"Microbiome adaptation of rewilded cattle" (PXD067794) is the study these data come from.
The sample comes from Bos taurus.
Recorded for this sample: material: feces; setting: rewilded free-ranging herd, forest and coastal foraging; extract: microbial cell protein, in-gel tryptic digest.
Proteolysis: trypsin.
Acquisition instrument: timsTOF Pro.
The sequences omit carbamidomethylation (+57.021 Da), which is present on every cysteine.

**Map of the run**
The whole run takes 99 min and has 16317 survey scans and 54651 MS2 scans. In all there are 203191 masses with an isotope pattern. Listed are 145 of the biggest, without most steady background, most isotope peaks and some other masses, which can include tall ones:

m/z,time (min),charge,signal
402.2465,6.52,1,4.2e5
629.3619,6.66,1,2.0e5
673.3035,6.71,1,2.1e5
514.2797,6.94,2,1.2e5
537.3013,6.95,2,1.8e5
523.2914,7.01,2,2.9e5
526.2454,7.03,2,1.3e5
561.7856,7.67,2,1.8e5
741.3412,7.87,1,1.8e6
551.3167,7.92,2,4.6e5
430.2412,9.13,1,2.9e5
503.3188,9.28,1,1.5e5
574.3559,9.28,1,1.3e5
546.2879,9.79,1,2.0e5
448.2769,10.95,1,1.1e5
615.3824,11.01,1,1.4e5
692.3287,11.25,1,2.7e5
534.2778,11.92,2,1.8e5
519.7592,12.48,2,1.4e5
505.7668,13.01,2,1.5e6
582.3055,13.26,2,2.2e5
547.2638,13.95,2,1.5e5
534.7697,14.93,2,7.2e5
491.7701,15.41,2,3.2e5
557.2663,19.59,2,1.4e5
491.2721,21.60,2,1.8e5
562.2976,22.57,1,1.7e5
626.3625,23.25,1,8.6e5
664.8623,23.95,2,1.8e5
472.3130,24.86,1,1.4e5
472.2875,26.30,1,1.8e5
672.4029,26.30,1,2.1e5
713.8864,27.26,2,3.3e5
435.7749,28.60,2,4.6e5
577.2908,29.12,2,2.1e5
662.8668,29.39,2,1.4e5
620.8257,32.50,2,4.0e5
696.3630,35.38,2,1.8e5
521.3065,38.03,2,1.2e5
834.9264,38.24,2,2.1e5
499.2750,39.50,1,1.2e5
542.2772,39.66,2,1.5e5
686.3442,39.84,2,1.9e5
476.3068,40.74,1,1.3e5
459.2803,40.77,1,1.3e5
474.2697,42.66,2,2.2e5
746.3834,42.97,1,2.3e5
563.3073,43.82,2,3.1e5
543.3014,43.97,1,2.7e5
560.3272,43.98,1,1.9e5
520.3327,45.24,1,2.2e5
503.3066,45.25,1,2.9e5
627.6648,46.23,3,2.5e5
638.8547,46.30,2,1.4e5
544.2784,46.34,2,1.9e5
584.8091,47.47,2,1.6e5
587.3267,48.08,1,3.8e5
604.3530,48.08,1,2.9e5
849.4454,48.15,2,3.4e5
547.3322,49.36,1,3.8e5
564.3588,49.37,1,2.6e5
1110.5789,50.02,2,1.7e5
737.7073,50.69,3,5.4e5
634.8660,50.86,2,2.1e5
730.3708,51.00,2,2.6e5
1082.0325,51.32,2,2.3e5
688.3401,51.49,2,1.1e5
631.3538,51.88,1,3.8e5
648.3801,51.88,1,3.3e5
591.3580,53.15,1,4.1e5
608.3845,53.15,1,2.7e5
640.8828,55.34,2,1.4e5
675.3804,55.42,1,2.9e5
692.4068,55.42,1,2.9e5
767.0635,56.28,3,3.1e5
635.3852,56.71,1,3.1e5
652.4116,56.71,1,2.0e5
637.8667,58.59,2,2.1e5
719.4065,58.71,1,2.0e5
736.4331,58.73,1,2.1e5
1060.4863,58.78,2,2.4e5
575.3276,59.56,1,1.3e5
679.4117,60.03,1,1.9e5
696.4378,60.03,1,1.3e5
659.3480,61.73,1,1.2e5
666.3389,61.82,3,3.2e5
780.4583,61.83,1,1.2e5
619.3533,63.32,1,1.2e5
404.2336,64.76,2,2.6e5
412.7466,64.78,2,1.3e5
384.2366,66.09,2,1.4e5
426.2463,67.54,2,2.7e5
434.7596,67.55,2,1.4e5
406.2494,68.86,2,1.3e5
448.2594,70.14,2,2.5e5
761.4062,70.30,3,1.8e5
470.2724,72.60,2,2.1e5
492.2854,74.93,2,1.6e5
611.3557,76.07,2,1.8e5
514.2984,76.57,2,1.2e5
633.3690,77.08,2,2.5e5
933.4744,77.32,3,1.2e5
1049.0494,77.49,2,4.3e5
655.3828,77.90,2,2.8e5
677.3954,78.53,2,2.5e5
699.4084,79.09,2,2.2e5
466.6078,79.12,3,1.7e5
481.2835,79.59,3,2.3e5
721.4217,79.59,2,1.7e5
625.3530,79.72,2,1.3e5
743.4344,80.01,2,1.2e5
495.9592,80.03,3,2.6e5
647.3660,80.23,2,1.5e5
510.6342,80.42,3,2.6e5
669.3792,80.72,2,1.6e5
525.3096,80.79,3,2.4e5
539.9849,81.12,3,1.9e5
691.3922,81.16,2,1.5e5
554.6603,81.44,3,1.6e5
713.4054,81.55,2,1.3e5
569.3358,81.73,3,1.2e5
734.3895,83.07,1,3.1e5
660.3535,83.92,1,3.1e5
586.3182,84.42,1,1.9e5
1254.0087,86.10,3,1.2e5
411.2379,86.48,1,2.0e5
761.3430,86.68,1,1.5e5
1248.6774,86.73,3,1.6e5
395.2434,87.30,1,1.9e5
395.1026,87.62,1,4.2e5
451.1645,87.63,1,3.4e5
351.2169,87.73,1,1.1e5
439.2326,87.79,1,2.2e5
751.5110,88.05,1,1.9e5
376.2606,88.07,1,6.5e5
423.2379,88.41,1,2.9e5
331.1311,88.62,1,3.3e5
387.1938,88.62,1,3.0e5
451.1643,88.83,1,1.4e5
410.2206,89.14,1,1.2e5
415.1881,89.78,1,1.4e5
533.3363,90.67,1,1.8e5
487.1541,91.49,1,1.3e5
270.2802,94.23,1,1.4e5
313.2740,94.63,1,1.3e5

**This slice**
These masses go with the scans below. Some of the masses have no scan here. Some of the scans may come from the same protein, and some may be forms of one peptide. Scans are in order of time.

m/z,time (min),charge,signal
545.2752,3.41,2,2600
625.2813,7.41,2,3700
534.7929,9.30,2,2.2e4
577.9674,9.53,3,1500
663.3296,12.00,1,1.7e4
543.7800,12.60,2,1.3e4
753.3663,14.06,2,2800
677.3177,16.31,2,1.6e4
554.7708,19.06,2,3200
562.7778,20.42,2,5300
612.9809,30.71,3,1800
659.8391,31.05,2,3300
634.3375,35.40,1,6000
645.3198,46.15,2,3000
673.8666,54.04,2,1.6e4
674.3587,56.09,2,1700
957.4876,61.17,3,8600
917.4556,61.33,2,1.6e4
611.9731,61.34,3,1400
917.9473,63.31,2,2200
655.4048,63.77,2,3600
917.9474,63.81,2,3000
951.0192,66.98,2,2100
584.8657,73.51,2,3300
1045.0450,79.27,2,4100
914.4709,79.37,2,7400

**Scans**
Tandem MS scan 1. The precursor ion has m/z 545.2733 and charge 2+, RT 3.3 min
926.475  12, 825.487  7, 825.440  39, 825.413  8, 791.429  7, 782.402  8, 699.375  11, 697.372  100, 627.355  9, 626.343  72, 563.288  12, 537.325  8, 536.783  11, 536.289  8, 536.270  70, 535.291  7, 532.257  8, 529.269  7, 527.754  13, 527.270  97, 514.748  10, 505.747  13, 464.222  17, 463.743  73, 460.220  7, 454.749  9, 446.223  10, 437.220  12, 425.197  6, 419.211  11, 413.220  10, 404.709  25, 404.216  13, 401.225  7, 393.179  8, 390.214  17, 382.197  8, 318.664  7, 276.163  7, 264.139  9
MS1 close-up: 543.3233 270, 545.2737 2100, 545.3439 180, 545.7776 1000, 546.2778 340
Peptide: YTQAVHNTR
Confidence in the match: 0.99
Source protein: Pancreatic lipase-related protein 2 (PNLIPRP2, A5PK46)
Ion assignments: 697.37 is y(6)+, 527.27 is y(4)+, 463.74 is y(8)++, 626.34 is y(5)+, 536.27 is precursor-H2O++, 825.44 is y(7)+, 404.71 is y(7)-NH3++, 390.21 is y(3)+, 464.22 is b(4)+, 404.22 is y(7)-H2O++, 563.29 is b(5)+, 926.48 is y(8)+, 413.22 is y(7)++, 264.14 is y(4)++, 393.18 is b(3)+, 535.29 is a(5)+, 276.16 is y(2)+

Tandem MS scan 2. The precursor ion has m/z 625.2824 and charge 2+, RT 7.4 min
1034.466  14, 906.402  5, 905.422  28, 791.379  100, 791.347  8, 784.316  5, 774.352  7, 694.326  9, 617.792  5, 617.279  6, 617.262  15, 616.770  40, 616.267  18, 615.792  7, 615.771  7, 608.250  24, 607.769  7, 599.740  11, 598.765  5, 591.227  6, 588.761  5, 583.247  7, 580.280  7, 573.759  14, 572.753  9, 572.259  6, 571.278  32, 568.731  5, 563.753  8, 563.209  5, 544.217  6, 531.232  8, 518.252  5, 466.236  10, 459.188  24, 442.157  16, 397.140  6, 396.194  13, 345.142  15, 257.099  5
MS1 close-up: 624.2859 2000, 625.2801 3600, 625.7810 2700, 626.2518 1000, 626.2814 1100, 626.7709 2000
Peptide: TNENPNNYQR
Confidence in the match: 0.99
Source protein: Pancreatic lipase-related protein 2 (PNLIPRP2, A5PK46)
Ion assignments: 791.38 is y(6)+, 616.77 is precursor-NH3++, 905.42 is y(7)+, 459.19 is b(4)+, 616.27 is precursor-H2O++, 442.16 is b(4)-NH3+, 345.14 is b(3)+, 1034.47 is y(8)+, 396.19 is y(6)++, 466.24 is y(3)+, 694.33 is y(5)+, 580.28 is y(4)+, 774.35 is y(6)-NH3+, 784.32 is b(7)+

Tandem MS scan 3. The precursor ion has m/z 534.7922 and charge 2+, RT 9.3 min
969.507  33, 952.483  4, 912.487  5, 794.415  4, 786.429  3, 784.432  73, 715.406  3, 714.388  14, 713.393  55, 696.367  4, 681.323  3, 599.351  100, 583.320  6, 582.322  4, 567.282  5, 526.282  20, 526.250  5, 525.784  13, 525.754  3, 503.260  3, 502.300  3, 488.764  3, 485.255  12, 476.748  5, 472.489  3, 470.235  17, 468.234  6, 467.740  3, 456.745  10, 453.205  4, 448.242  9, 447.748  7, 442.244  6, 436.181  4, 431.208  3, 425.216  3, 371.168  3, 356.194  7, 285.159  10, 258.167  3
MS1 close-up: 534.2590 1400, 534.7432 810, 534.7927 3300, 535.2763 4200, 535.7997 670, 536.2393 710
Peptide: VGQANPNLQK
Confidence in the match: 0.99
Source protein: Carbonic anhydrase 1 (CA1, Q1LZA1)
Ion assignments: 599.35 is y(5)+, 784.43 is y(7)+, 713.39 is y(6)+, 969.51 is y(9)+, 526.28 is precursor-NH3++, 470.24 is b(5)+, 525.78 is precursor-H2O++, 485.26 is y(9)++, 285.16 is b(3)+, 456.75 is y(8)++, 448.24 is y(8)-NH3++, 356.19 is b(4)+, 476.75 is y(9)-NH3++, 912.49 is y(8)+, 567.28 is b(6)+, 794.42 is b(8)+, 582.32 is y(5)-NH3+, 453.21 is b(5)-NH3+, 952.48 is y(9)-NH3+, 696.37 is y(6)-NH3+, 371.17 is internal GQAN, 681.32 is b(7)+, 502.30 is y(4)+

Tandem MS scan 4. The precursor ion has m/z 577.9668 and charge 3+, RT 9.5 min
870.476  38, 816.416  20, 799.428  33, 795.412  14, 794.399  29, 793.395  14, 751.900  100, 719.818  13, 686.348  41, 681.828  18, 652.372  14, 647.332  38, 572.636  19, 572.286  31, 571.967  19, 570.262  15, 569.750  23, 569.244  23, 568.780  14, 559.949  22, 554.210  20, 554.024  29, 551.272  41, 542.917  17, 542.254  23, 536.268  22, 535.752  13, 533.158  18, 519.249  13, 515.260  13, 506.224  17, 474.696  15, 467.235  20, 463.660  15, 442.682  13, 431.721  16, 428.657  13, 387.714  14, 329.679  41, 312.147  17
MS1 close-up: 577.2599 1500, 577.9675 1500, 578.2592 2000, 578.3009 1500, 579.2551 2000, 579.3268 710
Peptide: ASREEILAQSKENEK
Confidence in the match: 0.90
Source protein: Myosin-9 (MYH9, F1MQ37)
Ion assignments: 686.35 is b(6)+, 647.33 is y(5)+, 870.48 is b(8)+, 799.43 is b(7)+, 572.29 is precursor-NH3+++, 467.24 is y(8)++, 571.97 is precursor-H2O+++, 431.72 is y(7)++, 793.40 is b(14)++, 515.26 is y(9)-NH3++, 519.25 is y(4)+

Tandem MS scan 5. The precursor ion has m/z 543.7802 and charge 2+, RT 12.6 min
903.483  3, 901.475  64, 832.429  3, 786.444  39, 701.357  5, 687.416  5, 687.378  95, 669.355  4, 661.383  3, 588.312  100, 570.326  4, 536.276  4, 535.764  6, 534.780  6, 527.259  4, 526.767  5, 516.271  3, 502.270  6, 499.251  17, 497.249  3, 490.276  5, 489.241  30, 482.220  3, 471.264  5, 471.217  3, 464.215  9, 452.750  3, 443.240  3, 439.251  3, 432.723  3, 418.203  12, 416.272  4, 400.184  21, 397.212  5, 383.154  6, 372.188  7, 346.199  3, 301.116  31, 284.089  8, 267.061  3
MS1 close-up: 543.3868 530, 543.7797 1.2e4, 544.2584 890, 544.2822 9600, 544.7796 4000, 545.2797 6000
Peptide: GQDVVVAQDR
Confidence in the match: 0.99
Source protein: Trappin-20 (D3DMC3)
Ion assignments: 588.31 is y(5)+, 687.38 is y(6)+, 901.48 is y(8)+, 786.44 is y(7)+, 301.12 is b(3)+, 489.24 is y(4)+, 400.18 is b(4)+, 499.25 is b(5)+, 418.20 is y(3)+, 284.09 is b(3)-NH3+, 372.19 is a(4)+, 534.78 is precursor-H2O++, 383.15 is b(4)-NH3+, 669.36 is b(7)+, 482.22 is b(5)-NH3+

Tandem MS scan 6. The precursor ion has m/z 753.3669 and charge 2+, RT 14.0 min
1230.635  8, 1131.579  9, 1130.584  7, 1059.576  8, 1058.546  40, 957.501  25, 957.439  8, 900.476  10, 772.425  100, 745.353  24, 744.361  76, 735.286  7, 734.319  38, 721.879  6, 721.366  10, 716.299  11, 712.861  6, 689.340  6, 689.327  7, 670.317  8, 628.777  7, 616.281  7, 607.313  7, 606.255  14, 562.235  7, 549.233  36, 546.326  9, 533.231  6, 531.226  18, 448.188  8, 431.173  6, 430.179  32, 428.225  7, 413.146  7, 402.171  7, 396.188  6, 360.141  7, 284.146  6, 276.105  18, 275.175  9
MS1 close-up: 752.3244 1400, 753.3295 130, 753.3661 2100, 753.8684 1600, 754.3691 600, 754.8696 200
Peptide: unidentified

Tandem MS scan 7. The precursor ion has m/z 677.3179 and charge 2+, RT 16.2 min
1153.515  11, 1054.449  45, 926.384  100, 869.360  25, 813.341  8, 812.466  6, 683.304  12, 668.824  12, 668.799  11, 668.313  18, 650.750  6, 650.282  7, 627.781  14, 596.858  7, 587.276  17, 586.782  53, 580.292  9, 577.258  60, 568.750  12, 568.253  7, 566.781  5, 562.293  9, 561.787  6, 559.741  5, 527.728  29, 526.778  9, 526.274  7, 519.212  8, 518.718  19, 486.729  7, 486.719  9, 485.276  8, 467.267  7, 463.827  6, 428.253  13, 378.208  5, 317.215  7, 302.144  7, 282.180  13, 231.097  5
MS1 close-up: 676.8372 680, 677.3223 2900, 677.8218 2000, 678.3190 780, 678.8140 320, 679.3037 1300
Peptide: VTVQGGEDRTEY
Confidence in the match: 0.99
Source protein: Pancreatic lipase-related protein 2 (PNLIPRP2, A5PK46)
Ion assignments: 926.38 is y(8)+, 577.26 is y(10)++, 586.78 is b(11)++, 1054.45 is y(9)+, 527.73 is y(9)++, 869.36 is y(7)+, 518.72 is y(9)-H2O++, 668.31 is precursor-H2O++, 627.78 is y(11)++, 428.25 is b(4)+, 282.18 is b(3)-H2O+, 568.75 is y(10)-NH3++, 683.30 is y(5)+, 1153.52 is y(10)+, 668.80 is precursor-NH3++, 519.21 is y(9)-NH3++, 485.28 is b(5)+, 467.27 is b(5)-H2O+, 568.25 is y(10)-H2O++, 231.10 is internal TE

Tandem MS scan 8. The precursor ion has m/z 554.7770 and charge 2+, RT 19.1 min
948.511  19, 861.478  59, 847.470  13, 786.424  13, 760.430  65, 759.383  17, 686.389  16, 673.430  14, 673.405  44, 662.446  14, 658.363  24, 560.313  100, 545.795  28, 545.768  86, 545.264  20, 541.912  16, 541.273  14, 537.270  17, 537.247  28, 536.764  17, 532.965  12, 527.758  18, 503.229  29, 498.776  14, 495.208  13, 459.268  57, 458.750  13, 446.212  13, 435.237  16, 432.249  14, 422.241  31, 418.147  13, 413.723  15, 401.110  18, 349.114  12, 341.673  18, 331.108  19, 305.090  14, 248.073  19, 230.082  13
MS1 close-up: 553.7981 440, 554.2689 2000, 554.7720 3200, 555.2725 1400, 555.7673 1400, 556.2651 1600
Peptide: CSTSITGLNR
Confidence in the match: 0.99
Source protein: Calcium-activated chloride channel regulator 1 (CLCA4, Q3SYU0)
Ion assignments: 560.31 is y(5)+, 545.77 is precursor-H2O++, 760.43 is y(7)+, 861.48 is y(8)+, 459.27 is y(4)+, 673.41 is y(6)+, 422.24 is y(8)-H2O++, 331.11 is b(3)-H2O+, 248.07 is b(2)+, 948.51 is y(9)+, 349.11 is b(3)+

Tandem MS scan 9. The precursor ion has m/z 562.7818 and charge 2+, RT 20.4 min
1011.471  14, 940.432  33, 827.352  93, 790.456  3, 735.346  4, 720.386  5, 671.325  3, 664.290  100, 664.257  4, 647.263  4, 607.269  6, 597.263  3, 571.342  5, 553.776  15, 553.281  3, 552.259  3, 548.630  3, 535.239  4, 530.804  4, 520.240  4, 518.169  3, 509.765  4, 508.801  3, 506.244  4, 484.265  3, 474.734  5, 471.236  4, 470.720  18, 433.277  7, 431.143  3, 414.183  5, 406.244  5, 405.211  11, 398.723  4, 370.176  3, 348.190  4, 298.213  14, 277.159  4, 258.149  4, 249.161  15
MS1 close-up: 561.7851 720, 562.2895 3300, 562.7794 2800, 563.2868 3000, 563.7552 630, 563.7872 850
Peptide: IALYGSN[Deamidated]GNSK
Confidence in the match: 0.99
Source protein: Pancreatic lipase-related protein 2 (PNLIPRP2, A5PK46)
Ion assignments: 664.29 is y(7)+, 827.35 is y(8)+, 940.43 is y(9)+, 470.72 is y(9)++, 553.78 is precursor-H2O++, 298.21 is b(3)+, 1011.47 is y(10)+, 405.21 is y(4)+, 607.27 is y(6)+, 414.18 is y(8)++, 647.26 is y(7)-NH3+, 520.24 is y(5)+, 506.24 is y(10)++, 348.19 is y(3)+

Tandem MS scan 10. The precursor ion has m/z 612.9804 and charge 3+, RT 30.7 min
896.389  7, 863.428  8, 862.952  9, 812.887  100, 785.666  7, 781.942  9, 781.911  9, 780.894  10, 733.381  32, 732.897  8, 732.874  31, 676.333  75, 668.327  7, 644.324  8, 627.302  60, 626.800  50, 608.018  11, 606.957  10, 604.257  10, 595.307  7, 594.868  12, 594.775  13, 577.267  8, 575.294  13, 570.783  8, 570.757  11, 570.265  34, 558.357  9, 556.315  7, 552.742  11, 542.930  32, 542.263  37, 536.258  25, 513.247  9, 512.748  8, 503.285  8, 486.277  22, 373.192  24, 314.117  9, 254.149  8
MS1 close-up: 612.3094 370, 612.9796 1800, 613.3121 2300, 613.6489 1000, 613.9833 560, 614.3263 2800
Peptide: IVCLVLDKSGSM[Oxidation]AASNR
Confidence in the match: 0.90
Source protein: Calcium-activated chloride channel regulator 1 (CLCA4, Q3SYU0)
Ion assignments: 812.89 is y(15)++, 676.33 is y(13)++, 627.30 is y(12)++ 13C, 626.80 is y(12)++, 542.26 is y(15)+++, 570.27 is y(11)++, 733.38 is y(14)++ 13C, 732.87 is y(14)++, 373.19 is b(3)+, 486.28 is b(4)+, 780.89 is y(15)-CH4SO++, 513.25 is y(10)++ 13C, 512.75 is y(10)++, 896.39 is y(9)+

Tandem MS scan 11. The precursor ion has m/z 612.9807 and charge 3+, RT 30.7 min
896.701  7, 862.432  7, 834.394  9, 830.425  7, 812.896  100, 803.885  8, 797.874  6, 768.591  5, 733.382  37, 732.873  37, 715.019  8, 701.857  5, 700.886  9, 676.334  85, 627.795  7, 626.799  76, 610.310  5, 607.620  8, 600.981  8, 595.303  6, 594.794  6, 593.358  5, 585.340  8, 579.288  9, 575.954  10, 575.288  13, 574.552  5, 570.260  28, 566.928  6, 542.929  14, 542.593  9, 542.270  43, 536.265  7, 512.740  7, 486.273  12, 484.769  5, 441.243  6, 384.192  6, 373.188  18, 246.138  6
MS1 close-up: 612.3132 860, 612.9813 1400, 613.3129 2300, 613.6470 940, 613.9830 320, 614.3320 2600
The same precursor as scan 10 and at about the same time. The peaks in common include scan 10's b(3)+, b(4)+, y(10)++, y(11)++, y(12)++, y(13)++, y(14)++ and y(15)++.
Peptide: IVCLVLDKSGSM[Oxidation]AASNR
Confidence in the match: 0.90
Source protein: Calcium-activated chloride channel regulator 1 (CLCA4, Q3SYU0)
Ion assignments: 812.90 is y(15)++, 676.33 is y(13)++, 626.80 is y(12)++, 732.87 is y(14)++, 570.26 is y(11)++, 373.19 is b(3)+, 575.29 is y(16)+++, 486.27 is b(4)+, 585.34 is b(5)+, 803.89 is y(15)-H2O++, 862.43 is y(16)++, 512.74 is y(10)++, 830.43 is y(16)-CH4SO++

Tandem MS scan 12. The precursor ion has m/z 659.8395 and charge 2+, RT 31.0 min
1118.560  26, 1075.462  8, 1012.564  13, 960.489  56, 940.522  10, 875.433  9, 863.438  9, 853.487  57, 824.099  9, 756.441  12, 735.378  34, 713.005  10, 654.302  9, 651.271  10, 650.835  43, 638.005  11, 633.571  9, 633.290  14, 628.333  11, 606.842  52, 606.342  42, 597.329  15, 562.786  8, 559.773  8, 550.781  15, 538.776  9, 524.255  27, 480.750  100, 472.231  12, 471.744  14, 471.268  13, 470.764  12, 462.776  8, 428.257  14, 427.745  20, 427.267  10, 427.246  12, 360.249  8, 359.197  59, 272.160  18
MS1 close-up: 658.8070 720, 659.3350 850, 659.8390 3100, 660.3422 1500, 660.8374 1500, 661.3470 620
Peptide: unknown

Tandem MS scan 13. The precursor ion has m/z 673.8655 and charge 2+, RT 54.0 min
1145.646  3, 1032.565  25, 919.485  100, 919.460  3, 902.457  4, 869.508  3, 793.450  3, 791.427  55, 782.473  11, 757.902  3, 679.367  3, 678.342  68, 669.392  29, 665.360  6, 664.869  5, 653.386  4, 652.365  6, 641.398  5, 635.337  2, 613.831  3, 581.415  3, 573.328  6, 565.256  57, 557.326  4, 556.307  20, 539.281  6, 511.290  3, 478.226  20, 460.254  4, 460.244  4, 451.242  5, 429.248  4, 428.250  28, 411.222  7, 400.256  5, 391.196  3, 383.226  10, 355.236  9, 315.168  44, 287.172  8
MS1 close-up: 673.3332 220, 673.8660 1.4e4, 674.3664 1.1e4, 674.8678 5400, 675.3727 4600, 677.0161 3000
Peptide: SNLIQIISSSER
Confidence in the match: 0.99
Source protein: Calcium-activated chloride channel regulator 1 (CLCA4, Q3SYU0)
Ion assignments: 919.49 is y(8)+, 678.34 is y(6)+, 565.26 is y(5)+, 791.43 is y(7)+, 315.17 is b(3)+, 669.39 is b(6)+, 428.25 is b(4)+, 1032.57 is y(9)+, 478.23 is y(4)+, 556.31 is b(5)+, 782.47 is b(7)+, 355.24 is internal LIQ, 287.17 is a(3)+, 411.22 is b(4)-NH3+, 665.36 is precursor-NH3++, 573.33 is y(10)++, 652.37 is b(6)-NH3+, 539.28 is b(5)-NH3+, 641.40 is a(6)+, 451.24 is y(8)-H2O++, 664.87 is precursor-H2O++, 400.26 is a(4)+, 902.46 is y(8)-NH3+, 460.24 is y(8)++, 869.51 is b(8)+, 391.20 is y(3)+, 1145.65 is y(10)+

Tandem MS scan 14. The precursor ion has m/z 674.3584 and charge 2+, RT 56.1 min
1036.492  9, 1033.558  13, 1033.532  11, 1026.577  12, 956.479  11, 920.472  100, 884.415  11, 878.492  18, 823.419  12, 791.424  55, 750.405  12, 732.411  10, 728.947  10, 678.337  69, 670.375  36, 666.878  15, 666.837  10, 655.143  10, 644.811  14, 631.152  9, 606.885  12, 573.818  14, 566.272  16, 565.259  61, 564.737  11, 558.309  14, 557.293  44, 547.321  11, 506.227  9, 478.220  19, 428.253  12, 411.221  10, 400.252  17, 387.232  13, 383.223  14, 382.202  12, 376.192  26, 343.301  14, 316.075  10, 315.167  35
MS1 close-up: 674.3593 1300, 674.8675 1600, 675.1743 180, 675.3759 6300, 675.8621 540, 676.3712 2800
Against scan 13, the neutral mass is about 0.99 Da heavier. Shared peaks include that scan's b(3)+, b(4)+, y(4)+, y(5)+, y(6)+ and y(7)+. Shifted by that mass, divided by the ion's charge: scan 13's b(5)+ to 557.29, b(6)+ to 670.38, y(8)+ to 920.47, y(9)+ to 1033.56, y(10)++ to 573.82.
Peptide: SNLIQ[Deamidated]IISSSER
Confidence in the match: 0.99
Source protein: Calcium-activated chloride channel regulator 1 (CLCA4, Q3SYU0)
Ion assignments: 920.47 is y(8)+, 678.34 is y(6)+, 565.26 is y(5)+, 791.42 is y(7)+, 557.29 is b(5)+, 670.38 is b(6)+, 315.17 is b(3)+, 478.22 is y(4)+, 573.82 is y(10)++, 1033.56 is y(9)+, 428.25 is b(4)+, 411.22 is b(4)-NH3+

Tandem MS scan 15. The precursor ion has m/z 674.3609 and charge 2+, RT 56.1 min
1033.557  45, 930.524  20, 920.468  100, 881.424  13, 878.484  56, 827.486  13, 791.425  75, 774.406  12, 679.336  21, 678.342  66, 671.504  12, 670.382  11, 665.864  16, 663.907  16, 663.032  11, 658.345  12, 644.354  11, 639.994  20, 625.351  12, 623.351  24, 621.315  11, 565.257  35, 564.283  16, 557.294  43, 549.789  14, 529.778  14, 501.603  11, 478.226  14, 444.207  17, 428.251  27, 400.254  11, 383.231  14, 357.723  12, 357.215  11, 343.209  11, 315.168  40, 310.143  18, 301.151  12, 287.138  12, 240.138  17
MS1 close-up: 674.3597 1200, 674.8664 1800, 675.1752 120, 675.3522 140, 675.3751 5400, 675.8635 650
Same precursor as scan 14 and at about the same time. Recurring here: that scan's b(5)+, b(6)+, y(4)+, y(5)+, y(6)+, y(7)+, y(8)+ and y(9)+.
Peptide: SNLIQ[Deamidated]IISSSER
Confidence in the match: 0.99
Source protein: Calcium-activated chloride channel regulator 1 (CLCA4, Q3SYU0)
Ion assignments: 920.47 is y(8)+, 791.43 is y(7)+, 678.34 is y(6)+, 1033.56 is y(9)+, 557.29 is b(5)+, 315.17 is b(3)+, 565.26 is y(5)+, 428.25 is b(4)+, 478.23 is y(4)+, 774.41 is y(7)-NH3+, 287.14 is y(2)-NH3+, 400.25 is a(4)+, 670.38 is b(6)+

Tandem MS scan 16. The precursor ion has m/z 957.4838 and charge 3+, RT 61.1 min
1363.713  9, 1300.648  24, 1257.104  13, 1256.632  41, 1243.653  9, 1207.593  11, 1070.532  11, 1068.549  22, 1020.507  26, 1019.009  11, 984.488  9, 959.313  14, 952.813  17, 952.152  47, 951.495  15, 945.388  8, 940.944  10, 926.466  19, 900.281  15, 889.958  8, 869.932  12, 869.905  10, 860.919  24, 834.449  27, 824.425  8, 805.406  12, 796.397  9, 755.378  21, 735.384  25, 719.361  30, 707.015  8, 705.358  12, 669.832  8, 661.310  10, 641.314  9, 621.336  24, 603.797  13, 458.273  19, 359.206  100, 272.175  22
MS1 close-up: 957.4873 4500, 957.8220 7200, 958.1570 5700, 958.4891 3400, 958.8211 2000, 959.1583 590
Peptide: YEILTPNSIPKGFM[Oxidation]DGKQACVLMIK as its M+1 isotope
Confidence in the match: 0.25
Next best: YEILTPN[Deamidated]SIPKGFMDGKQACVLM[Oxidation]IK (0.10)
Source protein: Myosin-9 (MYH9, F1MQ37), if the peptide is right
Ion assignments under the best match: 834.45 is y(7)+, 1068.55 is y(19)-NH3++, 951.50 is precursor-NH3+++, 705.36 is y(12)++

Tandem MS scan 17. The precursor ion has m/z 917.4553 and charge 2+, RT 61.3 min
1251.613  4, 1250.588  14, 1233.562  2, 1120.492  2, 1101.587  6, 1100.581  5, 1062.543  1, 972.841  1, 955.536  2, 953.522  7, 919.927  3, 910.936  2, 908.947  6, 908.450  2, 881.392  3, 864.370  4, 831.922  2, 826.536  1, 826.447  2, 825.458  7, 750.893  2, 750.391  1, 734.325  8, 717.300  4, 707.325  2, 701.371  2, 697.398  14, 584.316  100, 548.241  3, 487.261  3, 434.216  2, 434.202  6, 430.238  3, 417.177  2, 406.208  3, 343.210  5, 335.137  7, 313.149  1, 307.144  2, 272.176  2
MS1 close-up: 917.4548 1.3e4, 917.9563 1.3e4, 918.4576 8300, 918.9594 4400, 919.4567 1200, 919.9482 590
Peptide: GNYVNWFQQIPGSAPR
Confidence in the match: 0.99
Source protein: Ig lamda chain variable region (A0A6B9SCV7)
Ion assignments: 584.32 is y(6)+, 697.40 is y(7)+, 1250.59 is b(10)+, 734.33 is b(6)+, 335.14 is b(3)+, 953.52 is y(9)+, 825.46 is y(8)+, 908.95 is precursor-NH3++, 1101.59 is y(10)+ 13C, 434.20 is b(4)+, 1100.58 is y(10)+, 343.21 is y(3)+, 717.30 is b(6)-NH3+, 864.37 is b(7)-NH3+, 881.39 is b(7)+, 430.24 is y(4)+, 487.26 is y(5)+, 548.24 is b(5)+, 406.21 is a(4)+, 272.18 is y(2)+, 750.89 is y(13)++ 13C, 307.14 is a(3)+, 908.45 is precursor-H2O++, 831.92 is y(14)++, 417.18 is b(4)-NH3+, 1233.56 is b(10)-NH3+, 1120.49 is b(9)-NH3+, 313.15 is internal PGSA, 750.39 is y(13)++

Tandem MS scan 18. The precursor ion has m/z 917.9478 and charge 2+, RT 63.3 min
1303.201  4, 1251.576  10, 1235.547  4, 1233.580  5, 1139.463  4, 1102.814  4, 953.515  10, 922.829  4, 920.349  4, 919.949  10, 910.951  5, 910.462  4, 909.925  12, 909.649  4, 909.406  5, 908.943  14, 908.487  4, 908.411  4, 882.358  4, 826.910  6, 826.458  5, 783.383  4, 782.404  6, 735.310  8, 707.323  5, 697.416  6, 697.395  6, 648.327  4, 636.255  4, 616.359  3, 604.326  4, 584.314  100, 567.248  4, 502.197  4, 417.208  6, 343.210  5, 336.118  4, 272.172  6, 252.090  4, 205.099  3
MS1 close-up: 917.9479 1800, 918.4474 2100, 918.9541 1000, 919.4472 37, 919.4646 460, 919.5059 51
Relative to scan 17, this peptide measures about 0.99 Da heavier. Recurring here: that scan's y(2)+, y(3)+, y(6)+, y(7)+ and y(9)+. Shifted by that mass: that scan's b(3)+ to 336.12, b(6)+ to 735.31, b(10)+ to 1251.58.
Peptide: GN[Deamidated]YVNWFQQIPGSAPR
Confidence in the match: 0.85
Source protein: Ig lamda chain variable region (A0A6B9SCV7)
Ion assignments: 584.31 is y(6)+, 908.94 is precursor-H2O++, 1251.58 is b(10)+, 953.52 is y(9)+, 735.31 is b(6)+, 272.17 is y(2)+, 697.40 is y(7)+, 343.21 is y(3)+, 1233.58 is b(10)-H2O+, 336.12 is b(3)+

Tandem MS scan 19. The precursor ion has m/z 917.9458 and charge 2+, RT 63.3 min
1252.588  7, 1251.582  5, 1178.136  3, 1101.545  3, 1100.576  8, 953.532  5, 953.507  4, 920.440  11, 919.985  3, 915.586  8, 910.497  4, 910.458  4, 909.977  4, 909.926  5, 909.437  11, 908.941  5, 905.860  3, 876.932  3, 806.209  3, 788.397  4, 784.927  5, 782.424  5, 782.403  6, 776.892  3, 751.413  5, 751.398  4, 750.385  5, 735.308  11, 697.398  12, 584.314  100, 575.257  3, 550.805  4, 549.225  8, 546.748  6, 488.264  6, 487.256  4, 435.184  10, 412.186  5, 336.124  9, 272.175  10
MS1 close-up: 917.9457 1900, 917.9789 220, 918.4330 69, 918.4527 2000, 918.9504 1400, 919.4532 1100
The same precursor as scan 18 and at about the same time. Shared peaks include that scan's b(3)+, b(6)+, b(10)+, y(2)+, y(6)+, y(7)+ and y(9)+.
Peptide: GN[Deamidated]YVNWFQQIPGSAPR
Confidence in the match: 0.95
Source protein: Ig lamda chain variable region (A0A6B9SCV7)
Ion assignments: 584.31 is y(6)+, 697.40 is y(7)+, 735.31 is b(6)+, 909.44 is precursor-NH3++, 435.18 is b(4)+, 272.18 is y(2)+, 336.12 is b(3)+, 1100.58 is y(10)+, 549.23 is b(5)+, 1252.59 is b(10)+ 13C, 908.94 is precursor-H2O++, 750.39 is y(13)++, 1251.58 is b(10)+, 550.81 is y(10)++, 953.51 is y(9)+, 487.26 is y(5)+

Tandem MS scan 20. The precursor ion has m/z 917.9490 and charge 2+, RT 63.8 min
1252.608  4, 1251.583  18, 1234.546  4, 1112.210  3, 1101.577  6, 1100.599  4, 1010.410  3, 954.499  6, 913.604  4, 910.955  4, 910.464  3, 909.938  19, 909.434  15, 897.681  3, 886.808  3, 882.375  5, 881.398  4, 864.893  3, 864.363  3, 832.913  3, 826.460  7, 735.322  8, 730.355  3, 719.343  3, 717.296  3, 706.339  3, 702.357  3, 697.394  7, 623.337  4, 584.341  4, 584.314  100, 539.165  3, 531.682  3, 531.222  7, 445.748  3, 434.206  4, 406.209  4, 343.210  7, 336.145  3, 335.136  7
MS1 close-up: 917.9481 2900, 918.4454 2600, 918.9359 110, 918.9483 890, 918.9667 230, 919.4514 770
Same precursor as scan 18 and at about the same time. A modification may sit on another residue here, which would move the fragments between the two sites. The peaks in common include scan 18's b(10)+, y(3)+, y(6)+ and y(7)+.
Peptide: GNYVNWFQ[Deamidated]QIPGSAPR
Confidence in the match: 0.60
Next best: GNYVNWFQQ[Deamidated]IPGSAPR (0.30)
The site of the modification is ambiguous.
Source protein: Ig lamda chain variable region (A0A6B9SCV7)
Ion assignments under the best match: 584.31 is y(6)+, 909.94 is precursor-NH3++ 13C, 1251.58 is b(10)+, 909.43 is precursor-NH3++, 335.14 is b(3)+, 531.22 is b(5)-NH3+, 343.21 is y(3)+, 697.39 is y(7)+, 1101.58 is y(10)+, 954.50 is y(9)+, 406.21 is a(4)+, 434.21 is b(4)+, 881.40 is b(7)+, 1234.55 is b(10)-NH3+, 864.36 is b(7)-NH3+, 717.30 is b(6)-NH3+

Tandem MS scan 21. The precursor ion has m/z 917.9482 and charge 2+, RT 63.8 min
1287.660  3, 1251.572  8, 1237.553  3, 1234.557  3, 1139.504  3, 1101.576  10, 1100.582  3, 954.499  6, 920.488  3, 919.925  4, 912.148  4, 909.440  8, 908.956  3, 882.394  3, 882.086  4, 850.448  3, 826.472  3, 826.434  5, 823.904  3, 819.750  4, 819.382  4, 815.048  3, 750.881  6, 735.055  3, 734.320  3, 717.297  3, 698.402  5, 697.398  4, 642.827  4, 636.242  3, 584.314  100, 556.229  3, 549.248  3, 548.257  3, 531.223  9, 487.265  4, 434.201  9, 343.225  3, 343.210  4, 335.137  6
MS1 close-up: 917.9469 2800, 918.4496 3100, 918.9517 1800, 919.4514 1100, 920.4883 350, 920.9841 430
The same precursor as scan 18. A modification may sit on another residue here, which would move the fragments between the two sites. Recurring here: scan 18's b(10)+, y(3)+, y(6)+ and y(7)+.
Peptide: GNYVNWFQQ[Deamidated]IPGSAPR
Confidence in the match: 0.90
Next best: GNYVNWFQ[Deamidated]QIPGSAPR (0.05)
The site of the modification is ambiguous.
Source protein: Ig lamda chain variable region (A0A6B9SCV7)
Ion assignments under the best match: 584.31 is y(6)+, 1101.58 is y(10)+, 531.22 is b(5)-NH3+, 434.20 is b(4)+, 1251.57 is b(10)+, 909.44 is precursor-NH3++, 335.14 is b(3)+, 954.50 is y(9)+, 750.88 is y(13)++, 826.43 is y(8)+, 697.40 is y(7)+, 343.21 is y(3)+, 487.27 is y(5)+, 908.96 is precursor-H2O++, 1234.56 is b(10)-NH3+, 548.26 is b(5)+, 717.30 is b(6)-NH3+, 734.32 is b(6)+, 1287.66 is y(11)+, 823.90 is y(14)-NH3++

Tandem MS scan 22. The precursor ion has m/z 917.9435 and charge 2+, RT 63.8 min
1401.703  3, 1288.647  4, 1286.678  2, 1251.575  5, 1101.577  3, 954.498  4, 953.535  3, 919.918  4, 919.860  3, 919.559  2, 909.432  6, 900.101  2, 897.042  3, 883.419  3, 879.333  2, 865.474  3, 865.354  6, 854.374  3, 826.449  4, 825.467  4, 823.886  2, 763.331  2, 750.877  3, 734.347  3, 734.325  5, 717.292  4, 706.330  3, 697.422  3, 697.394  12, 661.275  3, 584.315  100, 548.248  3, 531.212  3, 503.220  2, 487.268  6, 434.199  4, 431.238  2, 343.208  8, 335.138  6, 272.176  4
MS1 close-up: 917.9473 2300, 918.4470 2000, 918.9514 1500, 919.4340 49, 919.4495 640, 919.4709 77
The same precursor as scan 19 and at about the same time. A modification may sit on another residue here, which would move the fragments between the two sites. Recurring here: that scan's b(10)+, y(2)+, y(5)+, y(6)+ and y(7)+.
Peptide: GNYVNWFQQ[Deamidated]IPGSAPR
Confidence in the match: 0.70
Next best: GNYVNWFQ[Deamidated]QIPGSAPR (0.30)
The site of the modification is ambiguous.
Source protein: Ig lamda chain variable region (A0A6B9SCV7)
Ion assignments under the best match: 584.32 is y(6)+, 697.39 is y(7)+, 343.21 is y(3)+, 487.27 is y(5)+, 335.14 is b(3)+, 909.43 is precursor-NH3++, 1251.58 is b(10)+, 734.33 is b(6)+, 717.29 is b(6)-NH3+, 954.50 is y(9)+, 826.45 is y(8)+, 434.20 is b(4)+, 272.18 is y(2)+, 1101.58 is y(10)+, 750.88 is y(13)++, 548.25 is b(5)+, 706.33 is a(6)+, 531.21 is b(5)-NH3+, 1401.70 is y(12)+, 823.89 is y(14)-NH3++

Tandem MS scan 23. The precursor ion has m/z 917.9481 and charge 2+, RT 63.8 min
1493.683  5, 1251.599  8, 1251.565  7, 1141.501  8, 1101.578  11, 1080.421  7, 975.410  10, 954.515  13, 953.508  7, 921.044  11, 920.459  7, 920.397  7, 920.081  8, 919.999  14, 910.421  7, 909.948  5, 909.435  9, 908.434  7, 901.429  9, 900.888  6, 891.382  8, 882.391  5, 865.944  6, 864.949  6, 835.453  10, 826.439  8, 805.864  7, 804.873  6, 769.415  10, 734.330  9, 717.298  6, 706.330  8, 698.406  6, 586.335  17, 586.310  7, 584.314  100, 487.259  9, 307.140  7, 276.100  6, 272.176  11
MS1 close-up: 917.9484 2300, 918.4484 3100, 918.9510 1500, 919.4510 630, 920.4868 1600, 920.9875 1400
The same precursor as scan 21 and at about the same time. Shared peaks include that scan's b(6)+, b(10)+, y(5)+, y(6)+, y(8)+, y(9)+ and y(10)+.
Peptide: GNYVNWFQQ[Deamidated]IPGSAPR
Confidence in the match: 0.75
Next best: GNYVNWFQ[Deamidated]QIPGSAPR (0.10)
The site of the modification is ambiguous.
Source protein: Ig lamda chain variable region (A0A6B9SCV7)
Ion assignments under the best match: 584.31 is y(6)+, 954.52 is y(9)+, 272.18 is y(2)+, 1101.58 is y(10)+, 487.26 is y(5)+, 909.44 is precursor-NH3++, 734.33 is b(6)+, 706.33 is a(6)+, 826.44 is y(8)+, 307.14 is a(3)+, 1251.57 is b(10)+, 717.30 is b(6)-NH3+

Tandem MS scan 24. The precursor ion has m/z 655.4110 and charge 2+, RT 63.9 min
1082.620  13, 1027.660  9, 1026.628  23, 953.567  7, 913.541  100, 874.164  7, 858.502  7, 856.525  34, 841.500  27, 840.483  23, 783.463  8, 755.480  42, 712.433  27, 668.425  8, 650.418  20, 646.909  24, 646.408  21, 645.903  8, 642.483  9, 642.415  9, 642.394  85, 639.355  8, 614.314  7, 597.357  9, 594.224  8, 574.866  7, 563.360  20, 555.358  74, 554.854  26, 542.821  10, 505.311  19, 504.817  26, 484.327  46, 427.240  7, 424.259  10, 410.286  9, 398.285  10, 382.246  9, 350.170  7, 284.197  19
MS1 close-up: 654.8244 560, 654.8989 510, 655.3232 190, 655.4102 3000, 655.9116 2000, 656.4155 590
Peptide: ALVLGTLSAPLVR
Confidence in the match: 0.99
Source protein: Antigen peptide transporter 2 (LOC618733, A0AAF6DLE2)
Ion assignments: 913.54 is y(9)+, 642.39 is y(6)+, 555.36 is b(6)+, 484.33 is y(4)+, 755.48 is b(8)+, 856.53 is y(8)+, 504.82 is y(10)-H2O++, 646.91 is precursor-NH3++, 1026.63 is y(10)+, 646.41 is precursor-H2O++, 563.36 is y(11)++, 650.42 is b(7)-H2O+, 505.31 is y(10)-NH3++, 284.20 is b(3)+, 668.43 is b(7)+

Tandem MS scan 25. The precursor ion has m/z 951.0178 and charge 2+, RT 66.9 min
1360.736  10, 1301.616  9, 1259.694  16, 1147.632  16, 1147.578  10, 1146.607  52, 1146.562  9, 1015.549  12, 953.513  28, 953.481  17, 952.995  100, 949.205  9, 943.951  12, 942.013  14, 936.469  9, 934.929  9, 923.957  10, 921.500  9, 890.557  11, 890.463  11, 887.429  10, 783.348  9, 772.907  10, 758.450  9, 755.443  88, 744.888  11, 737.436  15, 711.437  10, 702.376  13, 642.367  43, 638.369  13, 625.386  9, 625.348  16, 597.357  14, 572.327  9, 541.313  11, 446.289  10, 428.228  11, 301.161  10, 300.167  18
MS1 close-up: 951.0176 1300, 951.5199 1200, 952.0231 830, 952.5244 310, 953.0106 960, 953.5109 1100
Peptide: not identified

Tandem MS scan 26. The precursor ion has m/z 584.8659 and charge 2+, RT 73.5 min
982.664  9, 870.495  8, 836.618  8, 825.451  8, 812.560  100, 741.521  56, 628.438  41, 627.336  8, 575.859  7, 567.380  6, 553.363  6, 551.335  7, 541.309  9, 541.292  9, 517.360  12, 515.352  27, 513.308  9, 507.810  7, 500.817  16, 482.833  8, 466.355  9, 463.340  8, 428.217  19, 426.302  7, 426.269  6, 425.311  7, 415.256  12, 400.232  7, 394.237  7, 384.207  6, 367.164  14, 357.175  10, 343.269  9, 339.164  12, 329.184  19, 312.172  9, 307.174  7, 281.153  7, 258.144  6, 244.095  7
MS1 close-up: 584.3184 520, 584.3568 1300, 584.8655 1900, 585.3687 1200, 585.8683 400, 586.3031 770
Peptide: ADGLALIGVLVK
Confidence in the match: 0.99
Source protein: Carbonic anhydrase 1 (CA1, Q1LZA1)
Ion assignments: 812.56 is y(8)+, 741.52 is y(7)+, 628.44 is y(6)+, 515.35 is y(5)+, 329.18 is a(4)+, 428.22 is b(5)+, 339.16 is b(4)-H2O+, 357.18 is b(4)+, 541.29 is b(6)+, 982.66 is y(10)+, 575.86 is precursor-H2O++, 244.10 is b(3)+

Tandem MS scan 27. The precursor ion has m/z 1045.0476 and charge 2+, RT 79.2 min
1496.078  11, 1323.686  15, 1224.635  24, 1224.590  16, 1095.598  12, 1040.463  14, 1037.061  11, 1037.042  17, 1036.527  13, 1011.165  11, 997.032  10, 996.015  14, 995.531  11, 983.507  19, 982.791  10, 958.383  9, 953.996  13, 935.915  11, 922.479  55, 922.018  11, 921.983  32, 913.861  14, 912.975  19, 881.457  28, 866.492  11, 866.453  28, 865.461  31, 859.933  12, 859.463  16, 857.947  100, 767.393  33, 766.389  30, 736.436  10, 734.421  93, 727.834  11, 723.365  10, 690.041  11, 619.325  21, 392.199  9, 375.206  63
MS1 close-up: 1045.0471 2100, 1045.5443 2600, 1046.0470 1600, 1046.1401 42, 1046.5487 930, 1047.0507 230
Peptide: VFQPFFVELTM[Oxidation]PYSVIR
Confidence in the match: 0.99
Source protein: Alpha-2-macroglobulin (A2M, Q7SIH1)
Ion assignments: 857.95 is y(14)++, 734.42 is y(6)+, 375.21 is b(3)+, 922.48 is y(15)++ 13C, 921.98 is y(15)++, 865.46 is b(7)+, 766.39 is b(6)+, 881.46 is y(7)+, 1224.64 is y(10)+, 619.33 is b(5)+, 912.98 is y(15)-H2O++, 1323.69 is y(11)+, 1036.53 is precursor-NH3++, 1095.60 is y(9)+, 392.20 is internal PFF

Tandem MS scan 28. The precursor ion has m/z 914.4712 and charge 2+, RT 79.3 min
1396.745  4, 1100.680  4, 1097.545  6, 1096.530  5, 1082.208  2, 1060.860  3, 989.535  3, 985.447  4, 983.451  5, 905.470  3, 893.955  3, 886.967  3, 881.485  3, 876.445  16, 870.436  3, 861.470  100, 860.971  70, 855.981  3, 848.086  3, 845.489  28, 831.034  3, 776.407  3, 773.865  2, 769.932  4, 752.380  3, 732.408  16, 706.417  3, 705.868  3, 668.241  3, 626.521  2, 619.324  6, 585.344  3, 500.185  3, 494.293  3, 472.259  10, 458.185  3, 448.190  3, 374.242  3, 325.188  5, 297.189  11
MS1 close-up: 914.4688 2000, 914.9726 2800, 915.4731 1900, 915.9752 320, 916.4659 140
Peptide: unidentified

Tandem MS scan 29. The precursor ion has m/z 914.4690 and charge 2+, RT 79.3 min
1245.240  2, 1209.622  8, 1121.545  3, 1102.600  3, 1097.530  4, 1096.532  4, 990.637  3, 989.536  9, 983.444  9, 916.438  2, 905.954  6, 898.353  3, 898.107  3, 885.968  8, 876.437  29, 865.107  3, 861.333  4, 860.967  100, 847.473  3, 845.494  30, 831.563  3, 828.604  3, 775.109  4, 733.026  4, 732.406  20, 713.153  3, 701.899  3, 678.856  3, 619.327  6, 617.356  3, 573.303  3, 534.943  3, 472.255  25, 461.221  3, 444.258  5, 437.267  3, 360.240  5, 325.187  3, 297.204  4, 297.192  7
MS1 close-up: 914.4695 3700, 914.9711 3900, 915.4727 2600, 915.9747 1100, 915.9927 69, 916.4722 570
Peptide: no confident match

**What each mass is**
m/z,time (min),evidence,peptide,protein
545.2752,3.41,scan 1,YTQAVHNTR,PNLIPRP2
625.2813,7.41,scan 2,TNENPNNYQR,PNLIPRP2
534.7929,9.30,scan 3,VGQANPNLQK,CA1
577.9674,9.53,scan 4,ASREEILAQSKENEK,MYH9
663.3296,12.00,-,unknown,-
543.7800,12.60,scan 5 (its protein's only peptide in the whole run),GQDVVVAQDR,Trappin-20 (D3DMC3) (rests on one peptide)
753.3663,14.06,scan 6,unknown,-
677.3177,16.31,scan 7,VTVQGGEDRTEY,PNLIPRP2
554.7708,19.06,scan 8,CSTSITGLNR,CLCA4
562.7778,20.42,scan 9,IALYGSN[Deamidated]GNSK,PNLIPRP2
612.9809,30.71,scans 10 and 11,IVCLVLDKSGSM[Oxidation]AASNR,CLCA4
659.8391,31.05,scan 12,unknown,-
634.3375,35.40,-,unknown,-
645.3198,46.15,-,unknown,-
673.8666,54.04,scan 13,SNLIQIISSSER,CLCA4
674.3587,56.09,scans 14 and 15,SNLIQ[Deamidated]IISSSER,CLCA4
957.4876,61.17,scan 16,YEILTPNSIPKGFM[Oxidation]DGKQACVLMIK as its M+1 isotope (only a guess),"MYH9, if the peptide is right"
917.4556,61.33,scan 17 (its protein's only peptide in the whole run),GNYVNWFQQIPGSAPR,Ig lamda chain variable region (A0A6B9SCV7) (rests on one peptide)
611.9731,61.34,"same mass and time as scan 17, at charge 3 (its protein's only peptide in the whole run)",GNYVNWFQQIPGSAPR,Ig lamda chain variable region (A0A6B9SCV7) (rests on one peptide)
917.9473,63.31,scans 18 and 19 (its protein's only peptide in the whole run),GN[Deamidated]YVNWFQQIPGSAPR,Ig lamda chain variable region (A0A6B9SCV7) (rests on one peptide)
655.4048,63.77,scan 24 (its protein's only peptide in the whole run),ALVLGTLSAPLVR,Antigen peptide transporter 2 (A0AAF6DLE2) (rests on one peptide)
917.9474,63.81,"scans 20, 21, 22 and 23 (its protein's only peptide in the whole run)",GNYVNWFQQ[Deamidated]IPGSAPR (site uncertain),Ig lamda chain variable region (A0A6B9SCV7) (rests on one peptide)
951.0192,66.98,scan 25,unknown,-
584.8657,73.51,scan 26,ADGLALIGVLVK,CA1
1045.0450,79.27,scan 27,VFQPFFVELTM[Oxidation]PYSVIR,A2M
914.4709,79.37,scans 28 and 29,unknown,-

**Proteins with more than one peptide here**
- Scans 1, 2, 7 and 9: 4 peptides of Pancreatic lipase-related protein 2 (PNLIPRP2, A5PK46). These scans cover residues 60-69, 133-141, 377-387 and 439-450 of its 469 residues.
- Scans 3 and 26: 2 peptides of Carbonic anhydrase 1 (CA1, Q1LZA1). These scans cover residues 139-160 of its 261 residues.
- Scans 8, 10, 11, 13, 14 and 15: 3 peptides of Calcium-activated chloride channel regulator 1 (CLCA4, Q3SYU0). These scans cover residues 187-196, 307-323 and 358-369 of its 933 residues.